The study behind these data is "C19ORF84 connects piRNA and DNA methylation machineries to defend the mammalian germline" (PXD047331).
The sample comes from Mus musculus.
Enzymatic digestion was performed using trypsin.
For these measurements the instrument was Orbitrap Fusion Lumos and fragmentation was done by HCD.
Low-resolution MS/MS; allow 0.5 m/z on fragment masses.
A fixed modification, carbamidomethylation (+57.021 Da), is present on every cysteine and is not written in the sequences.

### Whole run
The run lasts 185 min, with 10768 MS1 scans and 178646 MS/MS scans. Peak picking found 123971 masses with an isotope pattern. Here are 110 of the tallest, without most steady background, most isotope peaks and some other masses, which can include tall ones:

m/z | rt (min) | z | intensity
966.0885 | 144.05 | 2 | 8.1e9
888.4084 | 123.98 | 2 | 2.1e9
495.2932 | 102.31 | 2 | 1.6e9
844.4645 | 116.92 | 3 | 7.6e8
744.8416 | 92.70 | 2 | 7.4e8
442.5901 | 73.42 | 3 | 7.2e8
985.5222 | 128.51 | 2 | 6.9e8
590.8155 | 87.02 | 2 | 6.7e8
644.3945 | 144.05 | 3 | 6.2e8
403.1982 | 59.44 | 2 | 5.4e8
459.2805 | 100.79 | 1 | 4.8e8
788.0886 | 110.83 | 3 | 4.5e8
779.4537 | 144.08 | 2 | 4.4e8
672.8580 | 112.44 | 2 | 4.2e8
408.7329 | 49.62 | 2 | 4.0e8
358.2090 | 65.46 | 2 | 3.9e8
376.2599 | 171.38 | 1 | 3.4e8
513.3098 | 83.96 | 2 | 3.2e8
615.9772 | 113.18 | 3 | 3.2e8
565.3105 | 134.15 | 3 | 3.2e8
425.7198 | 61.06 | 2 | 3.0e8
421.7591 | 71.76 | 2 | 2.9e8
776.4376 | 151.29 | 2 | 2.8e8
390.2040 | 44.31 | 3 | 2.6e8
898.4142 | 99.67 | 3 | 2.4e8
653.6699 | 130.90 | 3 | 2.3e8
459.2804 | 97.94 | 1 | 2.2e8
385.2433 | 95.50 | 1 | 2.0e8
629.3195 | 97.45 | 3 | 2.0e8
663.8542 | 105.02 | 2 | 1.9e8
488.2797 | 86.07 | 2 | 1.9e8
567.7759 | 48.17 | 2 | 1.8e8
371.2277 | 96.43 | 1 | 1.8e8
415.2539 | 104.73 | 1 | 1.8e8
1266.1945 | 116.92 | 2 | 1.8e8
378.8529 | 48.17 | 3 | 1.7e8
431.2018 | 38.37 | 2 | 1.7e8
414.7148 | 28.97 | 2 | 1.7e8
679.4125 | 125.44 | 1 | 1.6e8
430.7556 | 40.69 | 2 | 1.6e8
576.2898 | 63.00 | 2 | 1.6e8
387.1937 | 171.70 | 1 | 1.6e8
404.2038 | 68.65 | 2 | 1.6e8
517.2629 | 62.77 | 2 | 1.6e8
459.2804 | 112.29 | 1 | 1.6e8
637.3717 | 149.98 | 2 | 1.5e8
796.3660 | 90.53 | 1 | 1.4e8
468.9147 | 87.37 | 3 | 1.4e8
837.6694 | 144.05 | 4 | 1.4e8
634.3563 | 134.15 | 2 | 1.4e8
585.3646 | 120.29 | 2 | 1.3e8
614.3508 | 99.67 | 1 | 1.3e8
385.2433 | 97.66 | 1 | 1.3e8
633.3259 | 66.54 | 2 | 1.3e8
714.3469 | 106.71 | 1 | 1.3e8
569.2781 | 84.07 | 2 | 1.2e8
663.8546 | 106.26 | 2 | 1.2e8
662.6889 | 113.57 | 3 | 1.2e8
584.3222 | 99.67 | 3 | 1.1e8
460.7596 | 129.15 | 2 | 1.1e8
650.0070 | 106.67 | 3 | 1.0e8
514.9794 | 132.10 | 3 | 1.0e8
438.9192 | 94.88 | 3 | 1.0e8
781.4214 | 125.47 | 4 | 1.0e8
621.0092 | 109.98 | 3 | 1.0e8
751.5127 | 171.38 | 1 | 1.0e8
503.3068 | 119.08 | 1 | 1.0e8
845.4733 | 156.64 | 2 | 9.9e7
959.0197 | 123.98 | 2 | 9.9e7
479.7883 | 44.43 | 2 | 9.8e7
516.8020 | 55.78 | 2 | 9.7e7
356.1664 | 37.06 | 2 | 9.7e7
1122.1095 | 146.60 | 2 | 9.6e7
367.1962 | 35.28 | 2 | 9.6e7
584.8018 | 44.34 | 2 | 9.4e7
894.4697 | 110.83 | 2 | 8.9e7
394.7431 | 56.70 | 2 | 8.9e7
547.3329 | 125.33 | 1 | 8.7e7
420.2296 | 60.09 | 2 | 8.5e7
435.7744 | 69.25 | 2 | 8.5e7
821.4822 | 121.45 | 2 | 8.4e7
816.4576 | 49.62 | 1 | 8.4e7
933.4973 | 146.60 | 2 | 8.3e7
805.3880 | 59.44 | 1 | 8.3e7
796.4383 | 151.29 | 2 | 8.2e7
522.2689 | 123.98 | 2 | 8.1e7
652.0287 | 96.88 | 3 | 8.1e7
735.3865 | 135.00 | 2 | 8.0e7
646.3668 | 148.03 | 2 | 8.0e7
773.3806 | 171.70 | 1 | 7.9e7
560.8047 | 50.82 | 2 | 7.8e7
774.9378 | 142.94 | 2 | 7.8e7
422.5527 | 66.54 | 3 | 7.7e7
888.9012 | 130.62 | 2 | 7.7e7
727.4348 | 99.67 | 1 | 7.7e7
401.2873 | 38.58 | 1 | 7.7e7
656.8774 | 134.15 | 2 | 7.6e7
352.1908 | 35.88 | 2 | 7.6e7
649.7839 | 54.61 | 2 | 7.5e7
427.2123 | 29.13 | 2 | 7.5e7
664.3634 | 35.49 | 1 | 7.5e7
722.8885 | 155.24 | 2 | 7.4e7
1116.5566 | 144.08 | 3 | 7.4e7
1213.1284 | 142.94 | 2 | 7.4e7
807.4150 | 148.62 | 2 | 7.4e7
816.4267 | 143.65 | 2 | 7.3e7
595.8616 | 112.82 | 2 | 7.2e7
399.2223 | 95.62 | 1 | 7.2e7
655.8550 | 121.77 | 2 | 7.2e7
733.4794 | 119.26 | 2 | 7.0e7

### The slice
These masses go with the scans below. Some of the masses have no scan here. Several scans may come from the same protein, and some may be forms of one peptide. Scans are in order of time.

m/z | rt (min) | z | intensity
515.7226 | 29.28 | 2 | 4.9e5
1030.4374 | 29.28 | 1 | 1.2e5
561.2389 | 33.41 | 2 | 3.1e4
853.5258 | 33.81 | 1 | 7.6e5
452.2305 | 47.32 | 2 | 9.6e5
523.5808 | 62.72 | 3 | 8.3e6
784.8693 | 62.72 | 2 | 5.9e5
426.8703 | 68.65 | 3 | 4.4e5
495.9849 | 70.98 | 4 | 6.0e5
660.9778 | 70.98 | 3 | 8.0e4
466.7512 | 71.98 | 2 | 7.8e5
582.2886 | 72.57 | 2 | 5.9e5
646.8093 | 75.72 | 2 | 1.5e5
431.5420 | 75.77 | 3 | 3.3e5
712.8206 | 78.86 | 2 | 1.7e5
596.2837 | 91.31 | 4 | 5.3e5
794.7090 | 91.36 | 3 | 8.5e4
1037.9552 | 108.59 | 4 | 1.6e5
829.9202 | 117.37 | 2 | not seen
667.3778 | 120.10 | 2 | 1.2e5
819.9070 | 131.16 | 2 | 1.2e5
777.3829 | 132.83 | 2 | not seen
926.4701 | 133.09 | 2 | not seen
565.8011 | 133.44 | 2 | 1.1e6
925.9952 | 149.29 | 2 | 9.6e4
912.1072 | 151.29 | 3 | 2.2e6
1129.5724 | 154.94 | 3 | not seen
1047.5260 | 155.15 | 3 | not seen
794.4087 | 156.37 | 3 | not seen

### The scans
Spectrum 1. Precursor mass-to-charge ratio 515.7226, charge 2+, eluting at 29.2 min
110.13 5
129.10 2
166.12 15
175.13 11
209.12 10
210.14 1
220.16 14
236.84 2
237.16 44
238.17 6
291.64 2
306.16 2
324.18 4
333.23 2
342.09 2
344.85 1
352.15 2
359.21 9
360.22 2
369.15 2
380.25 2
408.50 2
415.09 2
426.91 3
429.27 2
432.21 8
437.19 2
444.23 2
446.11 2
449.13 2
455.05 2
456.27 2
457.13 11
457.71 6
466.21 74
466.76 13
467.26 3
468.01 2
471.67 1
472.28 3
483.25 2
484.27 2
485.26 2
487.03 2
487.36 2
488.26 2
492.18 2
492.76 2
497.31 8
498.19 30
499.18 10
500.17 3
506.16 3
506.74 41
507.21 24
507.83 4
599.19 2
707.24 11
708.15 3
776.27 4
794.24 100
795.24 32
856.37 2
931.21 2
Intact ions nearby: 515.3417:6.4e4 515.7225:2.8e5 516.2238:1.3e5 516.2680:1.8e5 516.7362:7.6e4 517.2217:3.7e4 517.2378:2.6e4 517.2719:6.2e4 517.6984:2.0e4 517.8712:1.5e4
Leading candidate: VHSCDQER
Assignment confidence: very high
Fragment assignments: y1+ 175.13, y3+ 432.21, y5+ 707.24, y6+ 794.24, b2+ 237.16, b3+ 324.18, b5+ 599.19, b7+ 856.37, y6-H2O+ 776.27, y7-H2O++ 457.13, a2+ 209.12, y7++ or b4-H2O+ 466.21, parent-H2O++ 506.74, imm. H 110.13, y5+ isotope 708.15, y6+ isotope 795.24

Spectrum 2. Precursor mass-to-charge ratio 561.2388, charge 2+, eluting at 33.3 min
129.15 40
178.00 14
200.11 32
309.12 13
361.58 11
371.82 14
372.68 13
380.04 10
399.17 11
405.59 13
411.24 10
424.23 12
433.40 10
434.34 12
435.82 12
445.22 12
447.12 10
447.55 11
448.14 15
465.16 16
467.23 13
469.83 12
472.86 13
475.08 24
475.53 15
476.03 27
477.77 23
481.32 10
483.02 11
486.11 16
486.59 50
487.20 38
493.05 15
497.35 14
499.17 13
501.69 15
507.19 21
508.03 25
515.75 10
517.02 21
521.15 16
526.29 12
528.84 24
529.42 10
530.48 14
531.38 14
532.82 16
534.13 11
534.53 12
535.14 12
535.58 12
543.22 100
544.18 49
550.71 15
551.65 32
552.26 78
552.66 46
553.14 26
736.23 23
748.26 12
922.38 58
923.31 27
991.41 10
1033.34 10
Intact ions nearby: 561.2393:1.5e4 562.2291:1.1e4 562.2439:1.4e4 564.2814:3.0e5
Leading candidate: AQGETEDSER
Assignment confidence: high
Fragment assignments: y6+ 736.23, y7++ 433.40, y8+ 922.38, b2+ 200.11, b5+ 487.20, parent-H2O++ 552.26, y8+ isotope 923.31

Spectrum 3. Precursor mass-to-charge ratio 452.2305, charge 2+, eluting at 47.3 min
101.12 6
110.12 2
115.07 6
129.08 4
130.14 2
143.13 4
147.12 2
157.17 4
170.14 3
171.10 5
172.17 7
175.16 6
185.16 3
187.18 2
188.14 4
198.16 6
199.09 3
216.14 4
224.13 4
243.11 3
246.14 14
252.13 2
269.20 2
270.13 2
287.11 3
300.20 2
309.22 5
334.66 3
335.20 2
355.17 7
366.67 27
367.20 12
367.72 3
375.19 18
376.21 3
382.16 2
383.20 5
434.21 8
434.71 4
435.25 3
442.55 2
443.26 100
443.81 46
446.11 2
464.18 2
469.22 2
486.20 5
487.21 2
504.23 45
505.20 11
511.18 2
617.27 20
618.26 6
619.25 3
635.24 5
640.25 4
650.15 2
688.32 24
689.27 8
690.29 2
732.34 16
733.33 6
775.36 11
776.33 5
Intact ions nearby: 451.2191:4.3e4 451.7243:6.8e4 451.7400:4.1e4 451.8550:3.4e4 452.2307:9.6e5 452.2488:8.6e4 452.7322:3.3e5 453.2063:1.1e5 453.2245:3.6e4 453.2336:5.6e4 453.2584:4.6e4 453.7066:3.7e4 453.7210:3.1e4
Leading candidate: QSALEEAR
Assignment confidence: very high
Fragment assignments: y1+ 175.16, y2+ 246.14, y3+ 375.19, y4+ 504.23, y5+ 617.27, y6+ 688.32, y7+ 775.36, b2+ 216.14, b3+ 287.11, y1-H2O+ 157.17, y4-H2O+ 486.20, b2-H2O+ 198.16, b3-H2O+ 269.20, b4-H2O+ 382.16, b4-NH3+ 383.20, b5-H2O+ 511.18, b6-H2O+ 640.25, a1+ 101.12, a2+ 188.14, parent-H2O++ 443.26, y3+ isotope 376.21, y4+ isotope 505.20, y5+ isotope 618.26, y6+ isotope 689.27, y7+ isotope 776.33

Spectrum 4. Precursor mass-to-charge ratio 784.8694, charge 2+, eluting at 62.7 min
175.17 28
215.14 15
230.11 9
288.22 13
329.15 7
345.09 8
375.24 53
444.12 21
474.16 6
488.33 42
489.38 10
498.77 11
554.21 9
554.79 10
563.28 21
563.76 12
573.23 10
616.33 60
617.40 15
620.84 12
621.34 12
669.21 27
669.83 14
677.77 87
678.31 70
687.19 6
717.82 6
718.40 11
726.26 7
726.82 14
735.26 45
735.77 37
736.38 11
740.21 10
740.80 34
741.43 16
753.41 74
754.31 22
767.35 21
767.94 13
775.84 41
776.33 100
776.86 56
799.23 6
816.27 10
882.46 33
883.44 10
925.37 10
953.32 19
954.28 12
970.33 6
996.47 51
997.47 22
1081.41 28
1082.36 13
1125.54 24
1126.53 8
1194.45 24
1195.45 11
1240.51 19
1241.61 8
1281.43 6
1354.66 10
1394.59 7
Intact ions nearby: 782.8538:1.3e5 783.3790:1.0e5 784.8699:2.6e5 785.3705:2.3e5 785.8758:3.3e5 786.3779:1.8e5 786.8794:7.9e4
Leading candidate: VDNDENEHQLSLR
Assignment confidence: very high
Fragment assignments: y1+ 175.17, y2+ 288.22, y3+ 375.24, y4+ 488.33, y5+ 616.33, y6+ 753.41, y7+ 882.46, y8+ 996.47, y8++ 498.77, y9+ 1125.54, y9++ 563.28, y10+ 1240.51, y10++ 620.84, y11+ 1354.66, y11++ 677.77, y12++ 735.26, b2+ 215.14, b3+ 329.15, b4+ 444.12, b5+ 573.23, b6+ 687.19, b7+ 816.27, b8+ 953.32, b9+ 1081.41, b10+ 1194.45, b11+ 1281.43, b12+ 1394.59, y12-H2O++ 726.26, b6-H2O+ 669.21, b7-NH3+ 799.23, a8+ 925.37, parent-H2O++ 776.33, y4+ isotope 489.38, y5+ isotope 617.40, y6+ isotope 754.31, y7+ isotope 883.44, b8+ isotope 954.28, y8+ isotope 997.47, b9+ isotope 1082.36, y9+ isotope 1126.53, b10+ isotope 1195.45, y10+ isotope 1241.61

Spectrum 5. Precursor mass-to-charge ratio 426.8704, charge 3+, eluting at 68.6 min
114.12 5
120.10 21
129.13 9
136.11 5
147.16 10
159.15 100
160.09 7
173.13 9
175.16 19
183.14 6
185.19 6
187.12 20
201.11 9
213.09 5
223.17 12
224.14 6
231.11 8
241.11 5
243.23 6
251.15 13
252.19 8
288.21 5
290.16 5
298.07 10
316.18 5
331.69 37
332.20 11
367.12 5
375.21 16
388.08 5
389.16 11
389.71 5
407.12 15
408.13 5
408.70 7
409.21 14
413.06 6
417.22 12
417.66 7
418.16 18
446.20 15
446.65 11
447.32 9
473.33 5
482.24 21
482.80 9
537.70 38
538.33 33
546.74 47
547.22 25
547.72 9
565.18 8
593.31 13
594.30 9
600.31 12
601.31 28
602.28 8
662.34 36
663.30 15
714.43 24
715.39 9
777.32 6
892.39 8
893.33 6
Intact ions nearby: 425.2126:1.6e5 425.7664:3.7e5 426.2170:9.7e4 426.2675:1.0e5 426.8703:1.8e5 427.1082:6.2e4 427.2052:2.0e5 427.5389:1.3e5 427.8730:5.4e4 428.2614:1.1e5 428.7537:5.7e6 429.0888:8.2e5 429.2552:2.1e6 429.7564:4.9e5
Leading candidate: SVEADDPFKDR
Assignment confidence: very high
Fragment assignments: y1+ 175.16, y2+ 290.16, y3+ 418.16, y4+ 565.18, y5+ 662.34, y5++ 331.69, y6+ 777.32, y6++ 389.16, y7+ 892.39, y7++ 446.65, y8++ 482.24, y9++ 546.74, b2+ 187.12, b3+ 316.18, b7+ 714.43, y8-H2O++ 473.33, a2+ 159.15, a3+ 288.21, b3-H2O+ or y7+++ 298.07, imm. F 120.10, y5+ isotope 663.30, b7+ isotope 715.39

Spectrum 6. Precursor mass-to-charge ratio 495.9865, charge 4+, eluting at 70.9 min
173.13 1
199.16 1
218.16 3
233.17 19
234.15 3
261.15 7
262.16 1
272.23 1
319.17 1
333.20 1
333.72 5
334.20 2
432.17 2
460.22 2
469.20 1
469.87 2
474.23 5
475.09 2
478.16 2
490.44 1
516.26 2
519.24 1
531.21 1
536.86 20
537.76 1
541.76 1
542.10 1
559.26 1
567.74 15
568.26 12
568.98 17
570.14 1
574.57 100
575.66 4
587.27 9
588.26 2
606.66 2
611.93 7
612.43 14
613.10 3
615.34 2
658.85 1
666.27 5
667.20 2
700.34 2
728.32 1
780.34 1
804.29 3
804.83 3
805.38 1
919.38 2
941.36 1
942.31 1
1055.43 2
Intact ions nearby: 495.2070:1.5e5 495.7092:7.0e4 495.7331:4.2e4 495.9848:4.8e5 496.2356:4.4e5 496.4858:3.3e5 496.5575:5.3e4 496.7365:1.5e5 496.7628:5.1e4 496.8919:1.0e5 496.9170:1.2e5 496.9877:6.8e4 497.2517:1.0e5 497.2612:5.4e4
Leading candidate: FLISDRDPPCNPHCPR
Assignment confidence: very high
Fragment assignments: y3+ 432.17, y5+ 666.27, y5++ 333.72, y9++ 567.74, y13++ 804.83, y13+++ 536.86, y14+++ 574.57, y15+++ 612.43, b2+ 261.15, a2+ 233.17, y4+ or y14-NH3+++ 568.98, y5+ isotope 667.20

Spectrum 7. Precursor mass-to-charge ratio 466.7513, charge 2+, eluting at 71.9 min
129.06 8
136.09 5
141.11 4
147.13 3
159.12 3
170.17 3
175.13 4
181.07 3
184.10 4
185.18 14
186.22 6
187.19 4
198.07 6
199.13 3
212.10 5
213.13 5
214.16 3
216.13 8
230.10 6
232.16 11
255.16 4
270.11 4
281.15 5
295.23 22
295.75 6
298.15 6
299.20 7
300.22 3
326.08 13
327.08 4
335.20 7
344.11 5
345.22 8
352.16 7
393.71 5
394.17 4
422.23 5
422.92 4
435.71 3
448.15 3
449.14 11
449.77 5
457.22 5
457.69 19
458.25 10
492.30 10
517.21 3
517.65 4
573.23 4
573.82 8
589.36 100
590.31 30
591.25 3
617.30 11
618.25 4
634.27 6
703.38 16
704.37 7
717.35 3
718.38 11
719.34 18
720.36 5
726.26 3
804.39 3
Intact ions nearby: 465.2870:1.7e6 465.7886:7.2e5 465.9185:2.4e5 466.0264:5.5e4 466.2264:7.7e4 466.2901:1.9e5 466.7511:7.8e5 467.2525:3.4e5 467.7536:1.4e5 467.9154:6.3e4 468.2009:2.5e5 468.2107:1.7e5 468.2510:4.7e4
Leading candidate: AGTNPFIGR
Assignment confidence: very high
Fragment assignments: y1+ 175.13, y2+ 232.16, y3+ 345.22, y4+ 492.30, y5+ 589.36, y5++ 295.23, y6+ 703.38, y7+ 804.39, b2+ 129.06, b3+ 230.10, b4+ 344.11, b3-H2O+ 212.10, b4-H2O+ 326.08, parent-H2O++ 457.69, y5+ isotope 590.31, y6+ isotope 704.37

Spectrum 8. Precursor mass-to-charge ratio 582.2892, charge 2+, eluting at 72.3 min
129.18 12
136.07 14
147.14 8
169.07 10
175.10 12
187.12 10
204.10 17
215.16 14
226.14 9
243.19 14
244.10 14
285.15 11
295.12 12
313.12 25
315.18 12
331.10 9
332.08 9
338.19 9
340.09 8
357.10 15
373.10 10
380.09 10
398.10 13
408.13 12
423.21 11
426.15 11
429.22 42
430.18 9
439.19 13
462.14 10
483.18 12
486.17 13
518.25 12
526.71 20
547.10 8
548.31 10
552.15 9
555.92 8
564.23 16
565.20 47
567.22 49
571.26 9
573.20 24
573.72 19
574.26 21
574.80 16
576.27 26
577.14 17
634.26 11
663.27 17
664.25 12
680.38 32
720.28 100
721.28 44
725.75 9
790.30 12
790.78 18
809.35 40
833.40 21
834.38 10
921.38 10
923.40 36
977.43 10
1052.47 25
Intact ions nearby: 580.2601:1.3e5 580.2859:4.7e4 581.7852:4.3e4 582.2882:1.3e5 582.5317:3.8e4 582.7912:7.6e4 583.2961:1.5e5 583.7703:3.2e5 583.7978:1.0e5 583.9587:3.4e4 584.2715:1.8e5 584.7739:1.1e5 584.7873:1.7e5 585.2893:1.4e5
Leading candidate: EGGSLGSFPQGK
Assignment confidence: very high
Fragment assignments: y1+ 147.14, y2+ 204.10, y4+ 429.22, y5+ 576.27, y6+ 663.27, y7+ 720.28, y8+ 833.40, y10+ 977.43, b2+ 187.12, b4+ 331.10, b2-H2O+ 169.07, b4-H2O+ 313.12, b5-H2O+ 426.15, b6-H2O+ 483.18, parent-H2O++ 573.20, y4+ isotope 430.18, y7+ isotope 721.28, y8+ isotope 834.38

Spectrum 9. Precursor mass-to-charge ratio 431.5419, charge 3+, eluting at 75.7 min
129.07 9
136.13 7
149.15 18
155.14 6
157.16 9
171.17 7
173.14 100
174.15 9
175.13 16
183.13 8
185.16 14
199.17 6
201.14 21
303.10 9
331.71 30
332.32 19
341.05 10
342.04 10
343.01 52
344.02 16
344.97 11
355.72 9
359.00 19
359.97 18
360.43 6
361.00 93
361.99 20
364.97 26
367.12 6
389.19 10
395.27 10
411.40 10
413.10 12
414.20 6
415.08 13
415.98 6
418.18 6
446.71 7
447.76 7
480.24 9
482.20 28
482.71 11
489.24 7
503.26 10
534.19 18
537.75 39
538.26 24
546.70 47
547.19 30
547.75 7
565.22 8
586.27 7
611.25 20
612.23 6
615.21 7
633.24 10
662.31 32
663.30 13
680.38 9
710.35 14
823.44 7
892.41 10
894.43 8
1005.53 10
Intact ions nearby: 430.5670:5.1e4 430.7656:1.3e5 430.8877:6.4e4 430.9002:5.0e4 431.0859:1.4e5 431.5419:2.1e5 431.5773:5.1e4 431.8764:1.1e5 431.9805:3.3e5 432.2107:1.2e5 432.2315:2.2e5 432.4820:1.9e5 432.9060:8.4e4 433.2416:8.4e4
Leading candidate: SIEADDPFKDR
Assignment confidence: very high
Fragment assignments: y1+ 175.13, y3+ 418.18, y4+ 565.22, y5+ 662.31, y5++ 331.71, y6++ 389.19, y7+ 892.41, y7++ 446.71, y8++ 482.20, y9++ 546.70, b2+ 201.14, y1-H2O+ 157.16, y9-H2O++ 537.75, b2-H2O+ 183.13, b7-H2O+ 710.35, b7-H2O++ 355.72, a2+ 173.14, b7++ or y9+++ 364.97, y5+ isotope 663.30

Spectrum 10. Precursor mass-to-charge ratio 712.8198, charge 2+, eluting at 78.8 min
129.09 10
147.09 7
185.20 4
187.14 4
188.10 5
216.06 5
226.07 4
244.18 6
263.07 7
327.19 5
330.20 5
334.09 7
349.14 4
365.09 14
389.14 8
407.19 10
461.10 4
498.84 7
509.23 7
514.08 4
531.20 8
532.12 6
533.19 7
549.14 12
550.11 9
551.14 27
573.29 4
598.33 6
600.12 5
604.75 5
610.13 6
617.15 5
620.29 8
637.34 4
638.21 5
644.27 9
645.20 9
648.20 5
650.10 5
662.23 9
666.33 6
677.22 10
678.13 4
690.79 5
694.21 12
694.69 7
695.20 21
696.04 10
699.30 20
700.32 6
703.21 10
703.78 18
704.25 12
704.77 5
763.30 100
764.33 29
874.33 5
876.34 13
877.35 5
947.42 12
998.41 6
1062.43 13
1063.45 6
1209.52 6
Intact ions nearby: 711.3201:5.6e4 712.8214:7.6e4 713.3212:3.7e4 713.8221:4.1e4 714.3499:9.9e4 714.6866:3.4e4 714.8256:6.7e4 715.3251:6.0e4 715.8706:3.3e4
Leading candidate: NTM[+15.9949]DALPACM[+15.9949]LR
Assignment confidence: very high
Fragment assignments: y5+ 666.33, y6+ 763.30, y7+ 876.34, y8+ 947.42, y9+ 1062.43, y10+ 1209.52, b2+ 216.06, b5+ 549.14, b6+ 662.23, y5-H2O+ 648.20, b4-NH3+ 461.10, b5-H2O+ 531.20, b6-H2O+ 644.27, b6-NH3+ 645.20, a2+ 188.10, parent-H2O++ 703.78, y6+ isotope 764.33, y7+ isotope 877.35, y9+ isotope 1063.45

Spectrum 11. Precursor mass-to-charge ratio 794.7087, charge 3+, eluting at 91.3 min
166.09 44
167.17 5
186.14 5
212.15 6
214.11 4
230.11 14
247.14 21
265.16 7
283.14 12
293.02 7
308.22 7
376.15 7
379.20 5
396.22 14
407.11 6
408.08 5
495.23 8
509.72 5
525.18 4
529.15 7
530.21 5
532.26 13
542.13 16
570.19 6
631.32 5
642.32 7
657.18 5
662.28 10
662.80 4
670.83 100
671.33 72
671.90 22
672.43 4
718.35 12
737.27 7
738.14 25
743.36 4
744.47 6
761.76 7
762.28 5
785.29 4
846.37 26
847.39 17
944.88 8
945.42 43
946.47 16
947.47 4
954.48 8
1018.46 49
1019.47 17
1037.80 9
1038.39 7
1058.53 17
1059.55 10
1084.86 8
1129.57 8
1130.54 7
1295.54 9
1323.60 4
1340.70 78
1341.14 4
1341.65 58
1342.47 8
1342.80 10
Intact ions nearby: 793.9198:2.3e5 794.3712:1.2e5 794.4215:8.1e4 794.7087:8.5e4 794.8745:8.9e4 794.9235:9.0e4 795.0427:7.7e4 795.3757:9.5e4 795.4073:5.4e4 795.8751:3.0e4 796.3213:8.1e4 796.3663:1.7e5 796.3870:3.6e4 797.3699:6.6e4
Leading candidate: VAHWYFSQLDSNSSDDINKR
Assignment confidence: high
Fragment assignments: y16++ 945.42, y17++ 1037.80, b3+ 308.22, b5+ 657.18, y6-NH3+ 743.36, y18+++ or y13-NH3++ 738.14

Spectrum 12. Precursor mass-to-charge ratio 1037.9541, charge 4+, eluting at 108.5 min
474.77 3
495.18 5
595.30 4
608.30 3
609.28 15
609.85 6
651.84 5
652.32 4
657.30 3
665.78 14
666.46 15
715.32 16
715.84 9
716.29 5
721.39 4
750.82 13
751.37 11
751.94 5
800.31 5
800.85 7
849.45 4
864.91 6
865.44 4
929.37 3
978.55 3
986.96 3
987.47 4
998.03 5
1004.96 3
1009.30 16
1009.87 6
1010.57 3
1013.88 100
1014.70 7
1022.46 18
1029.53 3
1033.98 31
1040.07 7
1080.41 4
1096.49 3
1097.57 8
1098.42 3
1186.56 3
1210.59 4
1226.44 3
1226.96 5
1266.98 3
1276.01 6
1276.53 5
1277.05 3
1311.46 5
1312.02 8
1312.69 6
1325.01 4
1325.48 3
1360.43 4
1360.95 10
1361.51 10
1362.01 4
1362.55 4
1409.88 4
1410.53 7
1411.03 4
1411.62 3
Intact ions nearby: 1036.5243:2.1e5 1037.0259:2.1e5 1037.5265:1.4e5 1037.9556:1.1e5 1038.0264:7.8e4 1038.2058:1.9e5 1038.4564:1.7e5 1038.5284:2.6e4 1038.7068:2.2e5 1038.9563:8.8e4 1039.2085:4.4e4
Leading candidate: CGSGPVHISGQHLVAVEEDAES[+79.9663]EDEDEEDVKLLGM[+15.9949]SGK
Assignment confidence: moderate
Fragment assignments: y5+ 495.18, y6+ 608.30, y7+ 721.39, y8+ 849.45, b12++ 609.28, b13++ 665.78, b14++ 715.32, b15++ 750.82, b19++ 986.96, b20++ 1022.46, y19-H3PO4++ 1040.07, y20-H3PO4++ 1097.57, y25-H3PO4++ 1361.51, b13-H2O+ 1312.69, parent-H3PO4++++ 1013.88

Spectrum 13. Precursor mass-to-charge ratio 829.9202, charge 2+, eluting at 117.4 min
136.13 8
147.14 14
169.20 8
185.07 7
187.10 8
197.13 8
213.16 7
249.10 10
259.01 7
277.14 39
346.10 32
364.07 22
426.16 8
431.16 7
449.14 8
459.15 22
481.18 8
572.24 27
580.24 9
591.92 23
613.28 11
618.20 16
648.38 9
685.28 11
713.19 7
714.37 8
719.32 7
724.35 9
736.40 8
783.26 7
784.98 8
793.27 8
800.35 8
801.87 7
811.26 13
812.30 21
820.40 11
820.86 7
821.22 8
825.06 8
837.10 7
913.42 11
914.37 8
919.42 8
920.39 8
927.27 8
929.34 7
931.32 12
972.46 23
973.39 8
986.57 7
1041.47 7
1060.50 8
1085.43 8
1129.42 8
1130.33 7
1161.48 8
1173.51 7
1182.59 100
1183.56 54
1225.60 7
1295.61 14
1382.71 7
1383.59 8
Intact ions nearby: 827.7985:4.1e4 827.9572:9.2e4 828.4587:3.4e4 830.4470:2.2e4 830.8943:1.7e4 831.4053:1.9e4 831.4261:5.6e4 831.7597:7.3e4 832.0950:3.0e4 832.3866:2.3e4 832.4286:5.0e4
Leading candidate: M[+15.9949]ESLPLGDDLPSLQK
Assignment confidence: very high
Fragment assignments: y1+ 147.14, y5+ 572.24, y6+ 685.28, y7+ 800.35, y9+ 972.46, y10+ 1085.43, y11+ 1182.59, y11++ 591.92, y12+ 1295.61, y12++ 648.38, y13+ 1382.71, b2+ 277.14, b3+ 364.07, y7-NH3+ 783.26, b2-H2O+ 259.01, b3-H2O+ 346.10, b4-H2O+ 459.15, a2+ 249.10, a4+ 449.14, parent-H2O++ 820.86, y9+ isotope 973.39, y11+ isotope 1183.56

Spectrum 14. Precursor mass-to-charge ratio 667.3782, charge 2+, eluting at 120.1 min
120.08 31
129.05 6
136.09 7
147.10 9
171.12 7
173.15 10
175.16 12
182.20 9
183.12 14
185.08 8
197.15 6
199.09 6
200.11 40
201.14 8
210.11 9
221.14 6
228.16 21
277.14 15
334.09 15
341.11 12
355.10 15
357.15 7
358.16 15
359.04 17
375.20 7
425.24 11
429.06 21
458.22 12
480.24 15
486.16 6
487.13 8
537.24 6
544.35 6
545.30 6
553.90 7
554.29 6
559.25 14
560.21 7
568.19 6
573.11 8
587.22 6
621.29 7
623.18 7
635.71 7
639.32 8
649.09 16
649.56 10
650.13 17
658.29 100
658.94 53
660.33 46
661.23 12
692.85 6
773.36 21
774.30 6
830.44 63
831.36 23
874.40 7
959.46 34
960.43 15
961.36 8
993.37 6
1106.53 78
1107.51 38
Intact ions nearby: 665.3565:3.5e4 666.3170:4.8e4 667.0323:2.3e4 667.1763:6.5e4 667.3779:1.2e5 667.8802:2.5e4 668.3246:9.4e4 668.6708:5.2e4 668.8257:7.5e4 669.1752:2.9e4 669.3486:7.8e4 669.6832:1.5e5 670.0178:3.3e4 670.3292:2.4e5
Leading candidate: QVFEGLTTGLLR
Assignment confidence: very high
Fragment assignments: y1+ 175.16, y4+ 458.22, y5+ 559.25, y6+ 660.33, y7+ 773.36, y8+ 830.44, y9+ 959.46, y9++ 480.24, y10+ 1106.53, y10++ 553.90, b2+ 228.16, b3+ 375.20, b2-H2O+ 210.11, b3-H2O+ 357.15, b3-NH3+ 358.16, b4-H2O+ 486.16, b4-NH3+ 487.13, a2+ 200.11, parent-H2O++ 658.29, imm. F 120.08, y6+ isotope 661.23, y7+ isotope 774.30, y8+ isotope 831.36, y9+ isotope 960.43, y10+ isotope 1107.51

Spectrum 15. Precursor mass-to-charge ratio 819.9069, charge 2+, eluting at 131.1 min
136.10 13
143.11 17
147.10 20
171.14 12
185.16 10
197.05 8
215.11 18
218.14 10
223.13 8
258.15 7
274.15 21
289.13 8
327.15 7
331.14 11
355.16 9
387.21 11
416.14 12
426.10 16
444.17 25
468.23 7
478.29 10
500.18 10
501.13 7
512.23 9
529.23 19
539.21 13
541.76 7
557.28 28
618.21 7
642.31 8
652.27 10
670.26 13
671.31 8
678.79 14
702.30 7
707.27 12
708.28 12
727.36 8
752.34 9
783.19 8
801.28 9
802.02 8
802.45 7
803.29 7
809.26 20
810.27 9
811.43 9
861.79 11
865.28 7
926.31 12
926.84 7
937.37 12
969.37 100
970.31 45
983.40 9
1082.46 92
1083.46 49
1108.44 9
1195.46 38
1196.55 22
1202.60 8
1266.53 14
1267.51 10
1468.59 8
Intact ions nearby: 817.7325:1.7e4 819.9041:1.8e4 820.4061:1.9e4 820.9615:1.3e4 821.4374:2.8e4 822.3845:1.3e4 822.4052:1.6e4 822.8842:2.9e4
Leading candidate: GLSDALICTDDFIAK
Assignment confidence: very high
Fragment assignments: y1+ 147.10, y2+ 218.14, y3+ 331.14, y4+ 478.29, y6+ 708.28, y7+ 809.26, y8+ 969.37, y9+ 1082.46, y9++ 541.76, y10+ 1195.46, y11+ 1266.53, y13+ 1468.59, b2+ 171.14, b3+ 258.15, b5+ 444.17, b6+ 557.28, b7+ 670.26, b4-H2O+ 355.16, b5-H2O+ 426.10, b6-H2O+ 539.21, b7-H2O+ 652.27, a2+ 143.11, a5+ 416.14, a6+ 529.23, a7+ 642.31, b7+ isotope 671.31, y7+ isotope 810.27, y8+ isotope 970.31, y9+ isotope 1083.46, y10+ isotope 1196.55, y11+ isotope 1267.51

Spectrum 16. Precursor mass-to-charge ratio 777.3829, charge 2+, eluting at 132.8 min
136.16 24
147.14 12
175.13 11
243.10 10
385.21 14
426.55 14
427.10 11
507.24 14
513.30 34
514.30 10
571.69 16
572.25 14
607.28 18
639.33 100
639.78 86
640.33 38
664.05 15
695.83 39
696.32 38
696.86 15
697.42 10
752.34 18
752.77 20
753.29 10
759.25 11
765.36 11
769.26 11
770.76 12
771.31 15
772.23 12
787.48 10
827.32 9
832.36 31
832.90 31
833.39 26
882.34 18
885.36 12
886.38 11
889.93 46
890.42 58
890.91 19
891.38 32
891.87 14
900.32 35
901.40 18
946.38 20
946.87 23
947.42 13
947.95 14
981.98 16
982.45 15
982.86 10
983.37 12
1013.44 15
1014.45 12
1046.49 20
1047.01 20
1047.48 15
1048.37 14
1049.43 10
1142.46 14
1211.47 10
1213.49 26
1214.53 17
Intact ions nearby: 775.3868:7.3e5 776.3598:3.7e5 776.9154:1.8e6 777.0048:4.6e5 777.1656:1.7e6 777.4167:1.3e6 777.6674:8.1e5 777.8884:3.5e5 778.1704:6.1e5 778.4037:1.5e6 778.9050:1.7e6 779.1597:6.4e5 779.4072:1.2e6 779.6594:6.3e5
Leading candidate: YDDGRGPPGNPPRR
Assignment confidence: high
Fragment assignments: y1+ 175.13, y5+ 639.33, y6+ 696.32, y8+ 890.42, y13++ 695.83, b5+ 607.28, b6+ 664.05, y4-H2O+ 507.24

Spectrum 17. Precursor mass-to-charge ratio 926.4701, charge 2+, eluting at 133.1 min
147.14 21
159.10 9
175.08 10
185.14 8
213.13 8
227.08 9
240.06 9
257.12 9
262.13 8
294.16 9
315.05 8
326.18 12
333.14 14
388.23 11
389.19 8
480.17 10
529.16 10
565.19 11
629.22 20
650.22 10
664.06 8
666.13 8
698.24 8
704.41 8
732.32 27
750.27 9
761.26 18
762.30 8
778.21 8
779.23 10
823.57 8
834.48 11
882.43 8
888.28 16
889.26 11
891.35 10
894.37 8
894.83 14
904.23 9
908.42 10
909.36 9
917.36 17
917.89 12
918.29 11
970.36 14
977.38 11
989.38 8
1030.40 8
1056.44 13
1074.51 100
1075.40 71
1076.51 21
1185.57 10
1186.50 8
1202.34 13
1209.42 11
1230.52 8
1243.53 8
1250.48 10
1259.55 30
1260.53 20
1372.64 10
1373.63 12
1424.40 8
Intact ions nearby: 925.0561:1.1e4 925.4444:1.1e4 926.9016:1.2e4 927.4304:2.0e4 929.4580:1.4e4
Leading candidate: FANM[+15.9949]LGQPGSTPLDLFK
Assignment confidence: very high
Fragment assignments: y1+ 147.14, y2+ 294.16, y6+ 732.32, y9+ 977.38, y10+ 1074.51, y11+ 1202.34, y12+ 1259.55, y13+ 1372.64, b3+ 333.14, b4+ 480.17, b6+ 650.22, b7+ 778.21, y10-H2O+ 1056.44, y11-NH3+ 1185.57, b3-H2O+ 315.05, b7-NH3+ 761.26, a5+ 565.19, a7+ 750.27, parent-H2O++ 917.36, b7-NH3+ isotope 762.30, y10+ isotope 1075.40, y11-NH3+ isotope 1186.50, y12+ isotope 1260.53

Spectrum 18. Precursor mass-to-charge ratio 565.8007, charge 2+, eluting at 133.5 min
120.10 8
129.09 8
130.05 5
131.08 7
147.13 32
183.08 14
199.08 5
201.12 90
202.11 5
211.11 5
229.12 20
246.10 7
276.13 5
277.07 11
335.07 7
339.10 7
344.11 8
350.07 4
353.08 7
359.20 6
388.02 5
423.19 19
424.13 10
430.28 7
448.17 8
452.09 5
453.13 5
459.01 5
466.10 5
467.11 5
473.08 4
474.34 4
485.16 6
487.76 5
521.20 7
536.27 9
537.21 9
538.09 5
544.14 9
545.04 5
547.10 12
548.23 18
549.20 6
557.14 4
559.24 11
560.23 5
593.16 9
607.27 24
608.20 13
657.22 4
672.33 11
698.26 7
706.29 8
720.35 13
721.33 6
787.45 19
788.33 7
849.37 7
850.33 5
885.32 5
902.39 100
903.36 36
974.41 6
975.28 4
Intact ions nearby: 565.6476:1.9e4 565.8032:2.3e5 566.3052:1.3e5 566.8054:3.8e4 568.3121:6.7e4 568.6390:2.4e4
Leading candidate: DLDDLEALVK
Assignment confidence: very high
Fragment assignments: y1+ 147.13, y2+ 246.10, y3+ 359.20, y4+ 430.28, y5+ 559.24, y6+ 672.33, y7+ 787.45, y8+ 902.39, b2+ 229.12, b3+ 344.11, b4+ 459.01, b8+ 885.32, y1-H2O+ 129.09, b2-H2O+ 211.11, a2+ 201.12, y5+ isotope 560.23, y7+ isotope 788.33, y8+ isotope 903.36

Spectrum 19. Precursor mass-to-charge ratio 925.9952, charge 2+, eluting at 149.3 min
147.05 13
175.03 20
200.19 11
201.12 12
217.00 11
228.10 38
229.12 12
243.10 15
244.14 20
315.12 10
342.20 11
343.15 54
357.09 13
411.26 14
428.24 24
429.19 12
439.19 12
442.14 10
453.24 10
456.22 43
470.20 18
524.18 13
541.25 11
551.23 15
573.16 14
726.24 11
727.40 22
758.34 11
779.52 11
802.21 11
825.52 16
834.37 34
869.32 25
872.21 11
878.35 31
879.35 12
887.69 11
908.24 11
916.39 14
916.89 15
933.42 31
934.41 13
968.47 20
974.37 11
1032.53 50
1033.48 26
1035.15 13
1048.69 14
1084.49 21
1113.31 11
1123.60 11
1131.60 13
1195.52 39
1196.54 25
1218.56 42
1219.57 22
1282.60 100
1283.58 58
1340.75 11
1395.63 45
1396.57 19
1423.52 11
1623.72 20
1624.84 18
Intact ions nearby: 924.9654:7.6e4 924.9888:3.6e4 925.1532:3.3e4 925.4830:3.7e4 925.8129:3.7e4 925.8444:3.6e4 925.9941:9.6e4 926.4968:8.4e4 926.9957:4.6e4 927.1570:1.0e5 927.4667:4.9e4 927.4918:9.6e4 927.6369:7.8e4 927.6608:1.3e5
Leading candidate: VQDLISYVVNM[+15.9949]GLIDR
Assignment confidence: high
Fragment assignments: y1+ 175.03, y5+ 573.16, y7+ 834.37, y8+ 933.42, y9+ 1032.53, y10+ 1195.52, y11+ 1282.60, y12+ 1395.63, y14+ 1623.72, b2+ 228.10, b3+ 343.15, b4+ 456.22, b10+ 1131.60, y8-NH3+ 916.39, b4-NH3+ 439.19, b5-H2O+ 551.23, a2+ 200.19, a3+ 315.12, a4+ 428.24, a5+ 541.25, parent-H2O++ 916.89, y8+ isotope 934.41, y9+ isotope 1033.48, y10+ isotope 1196.54, y11+ isotope 1283.58, y12+ isotope 1396.57, y14+ isotope 1624.84

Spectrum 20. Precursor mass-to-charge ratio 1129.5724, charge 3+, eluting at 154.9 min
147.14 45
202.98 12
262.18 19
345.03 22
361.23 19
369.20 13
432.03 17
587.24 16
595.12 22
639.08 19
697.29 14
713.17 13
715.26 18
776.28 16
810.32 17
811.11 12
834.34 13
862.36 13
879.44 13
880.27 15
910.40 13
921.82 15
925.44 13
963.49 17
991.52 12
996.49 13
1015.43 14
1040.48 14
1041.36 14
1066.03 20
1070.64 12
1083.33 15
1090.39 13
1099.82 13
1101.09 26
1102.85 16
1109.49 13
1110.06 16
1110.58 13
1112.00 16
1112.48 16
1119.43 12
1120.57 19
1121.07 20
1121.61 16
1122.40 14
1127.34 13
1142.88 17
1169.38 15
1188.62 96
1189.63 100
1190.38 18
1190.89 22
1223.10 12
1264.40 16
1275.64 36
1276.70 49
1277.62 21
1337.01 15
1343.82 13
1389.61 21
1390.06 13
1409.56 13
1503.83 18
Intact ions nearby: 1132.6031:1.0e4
Leading candidate: SGSISSTELQQALSQM[+15.9949]GYNLSPQFTQLLVSR
Assignment confidence: high
Fragment assignments: y2+ 262.18, y3+ 361.23, y5+ 587.24, y6+ 715.26, y8+ 963.49, y10+ 1188.62, y11+ 1275.64, b4+ 345.03, b5+ 432.03, b9+ 862.36, b12+ 1189.63, b14+ 1389.61, b25++ 1337.01, y6-H2O+ 697.29, a9+ 834.34, y19++ or b21++ 1099.82

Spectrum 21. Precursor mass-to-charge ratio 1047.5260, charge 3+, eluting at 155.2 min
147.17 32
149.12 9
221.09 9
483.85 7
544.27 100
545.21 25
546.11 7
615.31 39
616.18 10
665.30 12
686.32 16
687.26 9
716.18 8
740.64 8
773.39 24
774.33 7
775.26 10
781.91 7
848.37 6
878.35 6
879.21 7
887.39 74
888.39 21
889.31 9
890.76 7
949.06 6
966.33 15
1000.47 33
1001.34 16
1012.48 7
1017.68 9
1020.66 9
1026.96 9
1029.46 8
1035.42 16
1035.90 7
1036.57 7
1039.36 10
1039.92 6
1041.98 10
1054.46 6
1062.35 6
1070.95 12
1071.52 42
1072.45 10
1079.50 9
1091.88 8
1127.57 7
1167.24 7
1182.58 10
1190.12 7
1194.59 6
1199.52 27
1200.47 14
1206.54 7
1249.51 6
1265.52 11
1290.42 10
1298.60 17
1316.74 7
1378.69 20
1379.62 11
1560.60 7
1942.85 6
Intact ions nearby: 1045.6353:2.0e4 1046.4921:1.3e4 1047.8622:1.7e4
Leading candidate: KM[+15.9949]EFITSLLDALTTDM[+15.9949]VQAINSAAPTGGGR
Assignment confidence: very high
Fragment assignments: y6+ 544.27, y7+ 615.31, y8+ 686.32, y9+ 773.39, y10+ 887.39, y11+ 1000.47, y12+ 1071.52, y13+ 1199.52, y14+ 1298.60, y16+ 1560.60, b5+ 665.30, b8+ 966.33, b8++ 483.85, b9+ 1079.50, b10+ 1194.59, b11+ 1265.52, b12+ 1378.69, b13++ 740.64, b15++ 848.37, b18++ 1035.42, b19++ 1070.95, b20++ 1127.57, y12-NH3+ 1054.46, y13-NH3+ 1182.58, b18-NH3++ or b18-H2O++ 1026.96, b24-H2O++ or b24-NH3++ 1290.42, y6+ isotope 545.21, y7+ isotope 616.18, y8+ isotope 687.26, y9+ isotope 774.33, y10+ isotope 888.39, y11+ isotope 1001.34, y12+ isotope 1072.45, y13+ isotope 1200.47, b12+ isotope 1379.62

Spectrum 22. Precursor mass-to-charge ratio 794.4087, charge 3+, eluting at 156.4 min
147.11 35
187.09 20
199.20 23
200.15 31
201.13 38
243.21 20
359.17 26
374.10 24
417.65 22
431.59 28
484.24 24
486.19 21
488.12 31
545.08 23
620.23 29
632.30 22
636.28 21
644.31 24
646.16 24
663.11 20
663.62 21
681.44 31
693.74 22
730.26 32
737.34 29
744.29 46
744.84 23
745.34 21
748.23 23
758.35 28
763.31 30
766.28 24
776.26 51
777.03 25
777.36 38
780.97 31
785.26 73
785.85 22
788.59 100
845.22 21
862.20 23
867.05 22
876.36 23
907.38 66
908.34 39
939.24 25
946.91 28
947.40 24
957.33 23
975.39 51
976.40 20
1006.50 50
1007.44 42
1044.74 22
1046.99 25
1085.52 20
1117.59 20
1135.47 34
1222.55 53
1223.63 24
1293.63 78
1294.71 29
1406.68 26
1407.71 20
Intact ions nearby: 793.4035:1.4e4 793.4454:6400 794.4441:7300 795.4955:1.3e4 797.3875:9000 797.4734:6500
Leading candidate: QCSLCNVLIASEVYLFSHIK
Assignment confidence: very high
Fragment assignments: y1+ 147.11, y3++ 199.20, y4+ 484.24, y6+ 744.29, y7+ 907.38, y8+ 1006.50, y9+ 1135.47, y10+ 1222.55, y11+ 1293.63, y12+ 1406.68, y16++ 946.91, y18++ 1046.99, b6+ 763.31, b7+ 862.20, b8+ 975.39, b15++ 876.36, y9-H2O+ 1117.59, b7-NH3+ 845.22, b8-H2O+ 957.33, y15++ or b15-H2O++ 867.05, parent-H2O+++ 788.59, y7+ isotope 908.34, b8+ isotope 976.40, y10+ isotope 1223.63, y11+ isotope 1294.71, y12+ isotope 1407.71

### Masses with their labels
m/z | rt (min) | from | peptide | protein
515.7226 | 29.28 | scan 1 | VHSCDQER | Smoc1
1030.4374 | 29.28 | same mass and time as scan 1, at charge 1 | VHSCDQER | Smoc1
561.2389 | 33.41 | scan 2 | AQGETEDSER | Med1
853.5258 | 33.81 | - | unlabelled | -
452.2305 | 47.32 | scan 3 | QSALEEAR | Smoc1
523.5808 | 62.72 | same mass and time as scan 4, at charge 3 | VDNDENEHQLSLR | Npm1
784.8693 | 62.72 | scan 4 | VDNDENEHQLSLR | Npm1
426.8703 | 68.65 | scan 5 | SVEADDPFKDR | Smoc1
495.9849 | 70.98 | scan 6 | FLISDRDPPCNPHCPR | Smoc1
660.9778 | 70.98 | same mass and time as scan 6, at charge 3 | FLISDRDPPCNPHCPR | Smoc1
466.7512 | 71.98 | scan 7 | AGTNPFIGR | Smoc1
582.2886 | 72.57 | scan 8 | EGGSLGSFPQGK | Smoc1
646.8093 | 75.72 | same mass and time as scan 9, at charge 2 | SIEADDPFKDR | a variant or close relative of Smoc1
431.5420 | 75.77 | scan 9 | SIEADDPFKDR | a variant or close relative of Smoc1
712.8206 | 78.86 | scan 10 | NTM[+15.9949]DALPACM[+15.9949]LR | Tk1
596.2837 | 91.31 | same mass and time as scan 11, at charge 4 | VAHWYFSQLDSNSSDDINKR | Smoc1
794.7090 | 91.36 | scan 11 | VAHWYFSQLDSNSSDDINKR | Smoc1
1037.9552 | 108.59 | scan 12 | CGSGPVHISGQHLVAVEEDAES[+79.9663]EDEDEEDVKLLGM[+15.9949]SGK (uncertain) | Npm1, if the peptide is right
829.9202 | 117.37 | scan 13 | M[+15.9949]ESLPLGDDLPSLQK | Utrn
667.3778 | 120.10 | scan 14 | QVFEGLTTGLLR | Scaper
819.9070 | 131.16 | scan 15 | GLSDALICTDDFIAK | Med1
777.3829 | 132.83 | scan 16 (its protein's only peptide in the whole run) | YDDGRGPPGNPPRR | Selenok (rests on one peptide)
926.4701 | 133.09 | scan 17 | FANM[+15.9949]LGQPGSTPLDLFK | Prpf40b
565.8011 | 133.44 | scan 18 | DLDDLEALVK | Prpf40b
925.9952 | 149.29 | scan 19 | VQDLISYVVNM[+15.9949]GLIDR | Scaper
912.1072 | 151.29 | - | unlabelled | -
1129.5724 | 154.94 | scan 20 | SGSISSTELQQALSQM[+15.9949]GYNLSPQFTQLLVSR | Pef1
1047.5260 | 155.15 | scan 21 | KM[+15.9949]EFITSLLDALTTDM[+15.9949]VQAINSAAPTGGGR | Smoc1
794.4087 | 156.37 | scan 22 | QCSLCNVLIASEVYLFSHIK | Scaper

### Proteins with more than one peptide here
- Scans 1, 3, 5, 6, 7, 8, 9, 11 and 21: 9 peptides of SPARC-related modular calcium-binding protein 1 (Smoc1, Q8BLY1) or of its close relatives.
- Scans 2 and 15: 2 peptides of Mediator of RNA polymerase II transcription subunit 1 (Med1, Q925J9). These scans cover residues 3-12 and 482-496 of its 1575 residues.
- Scans 14, 19 and 22: 3 peptides of S phase cyclin A-associated protein in the ER (Scaper, F8VQ70). These scans cover residues 792-811, 1043-1054 and 1098-1113 of its 1398 residues.
- Scans 17 and 18: 2 peptides of Pre-mRNA-processing factor 40 homolog B (Prpf40b, Q80W14). These scans cover residues 166-175 and 529-545 of its 870 residues.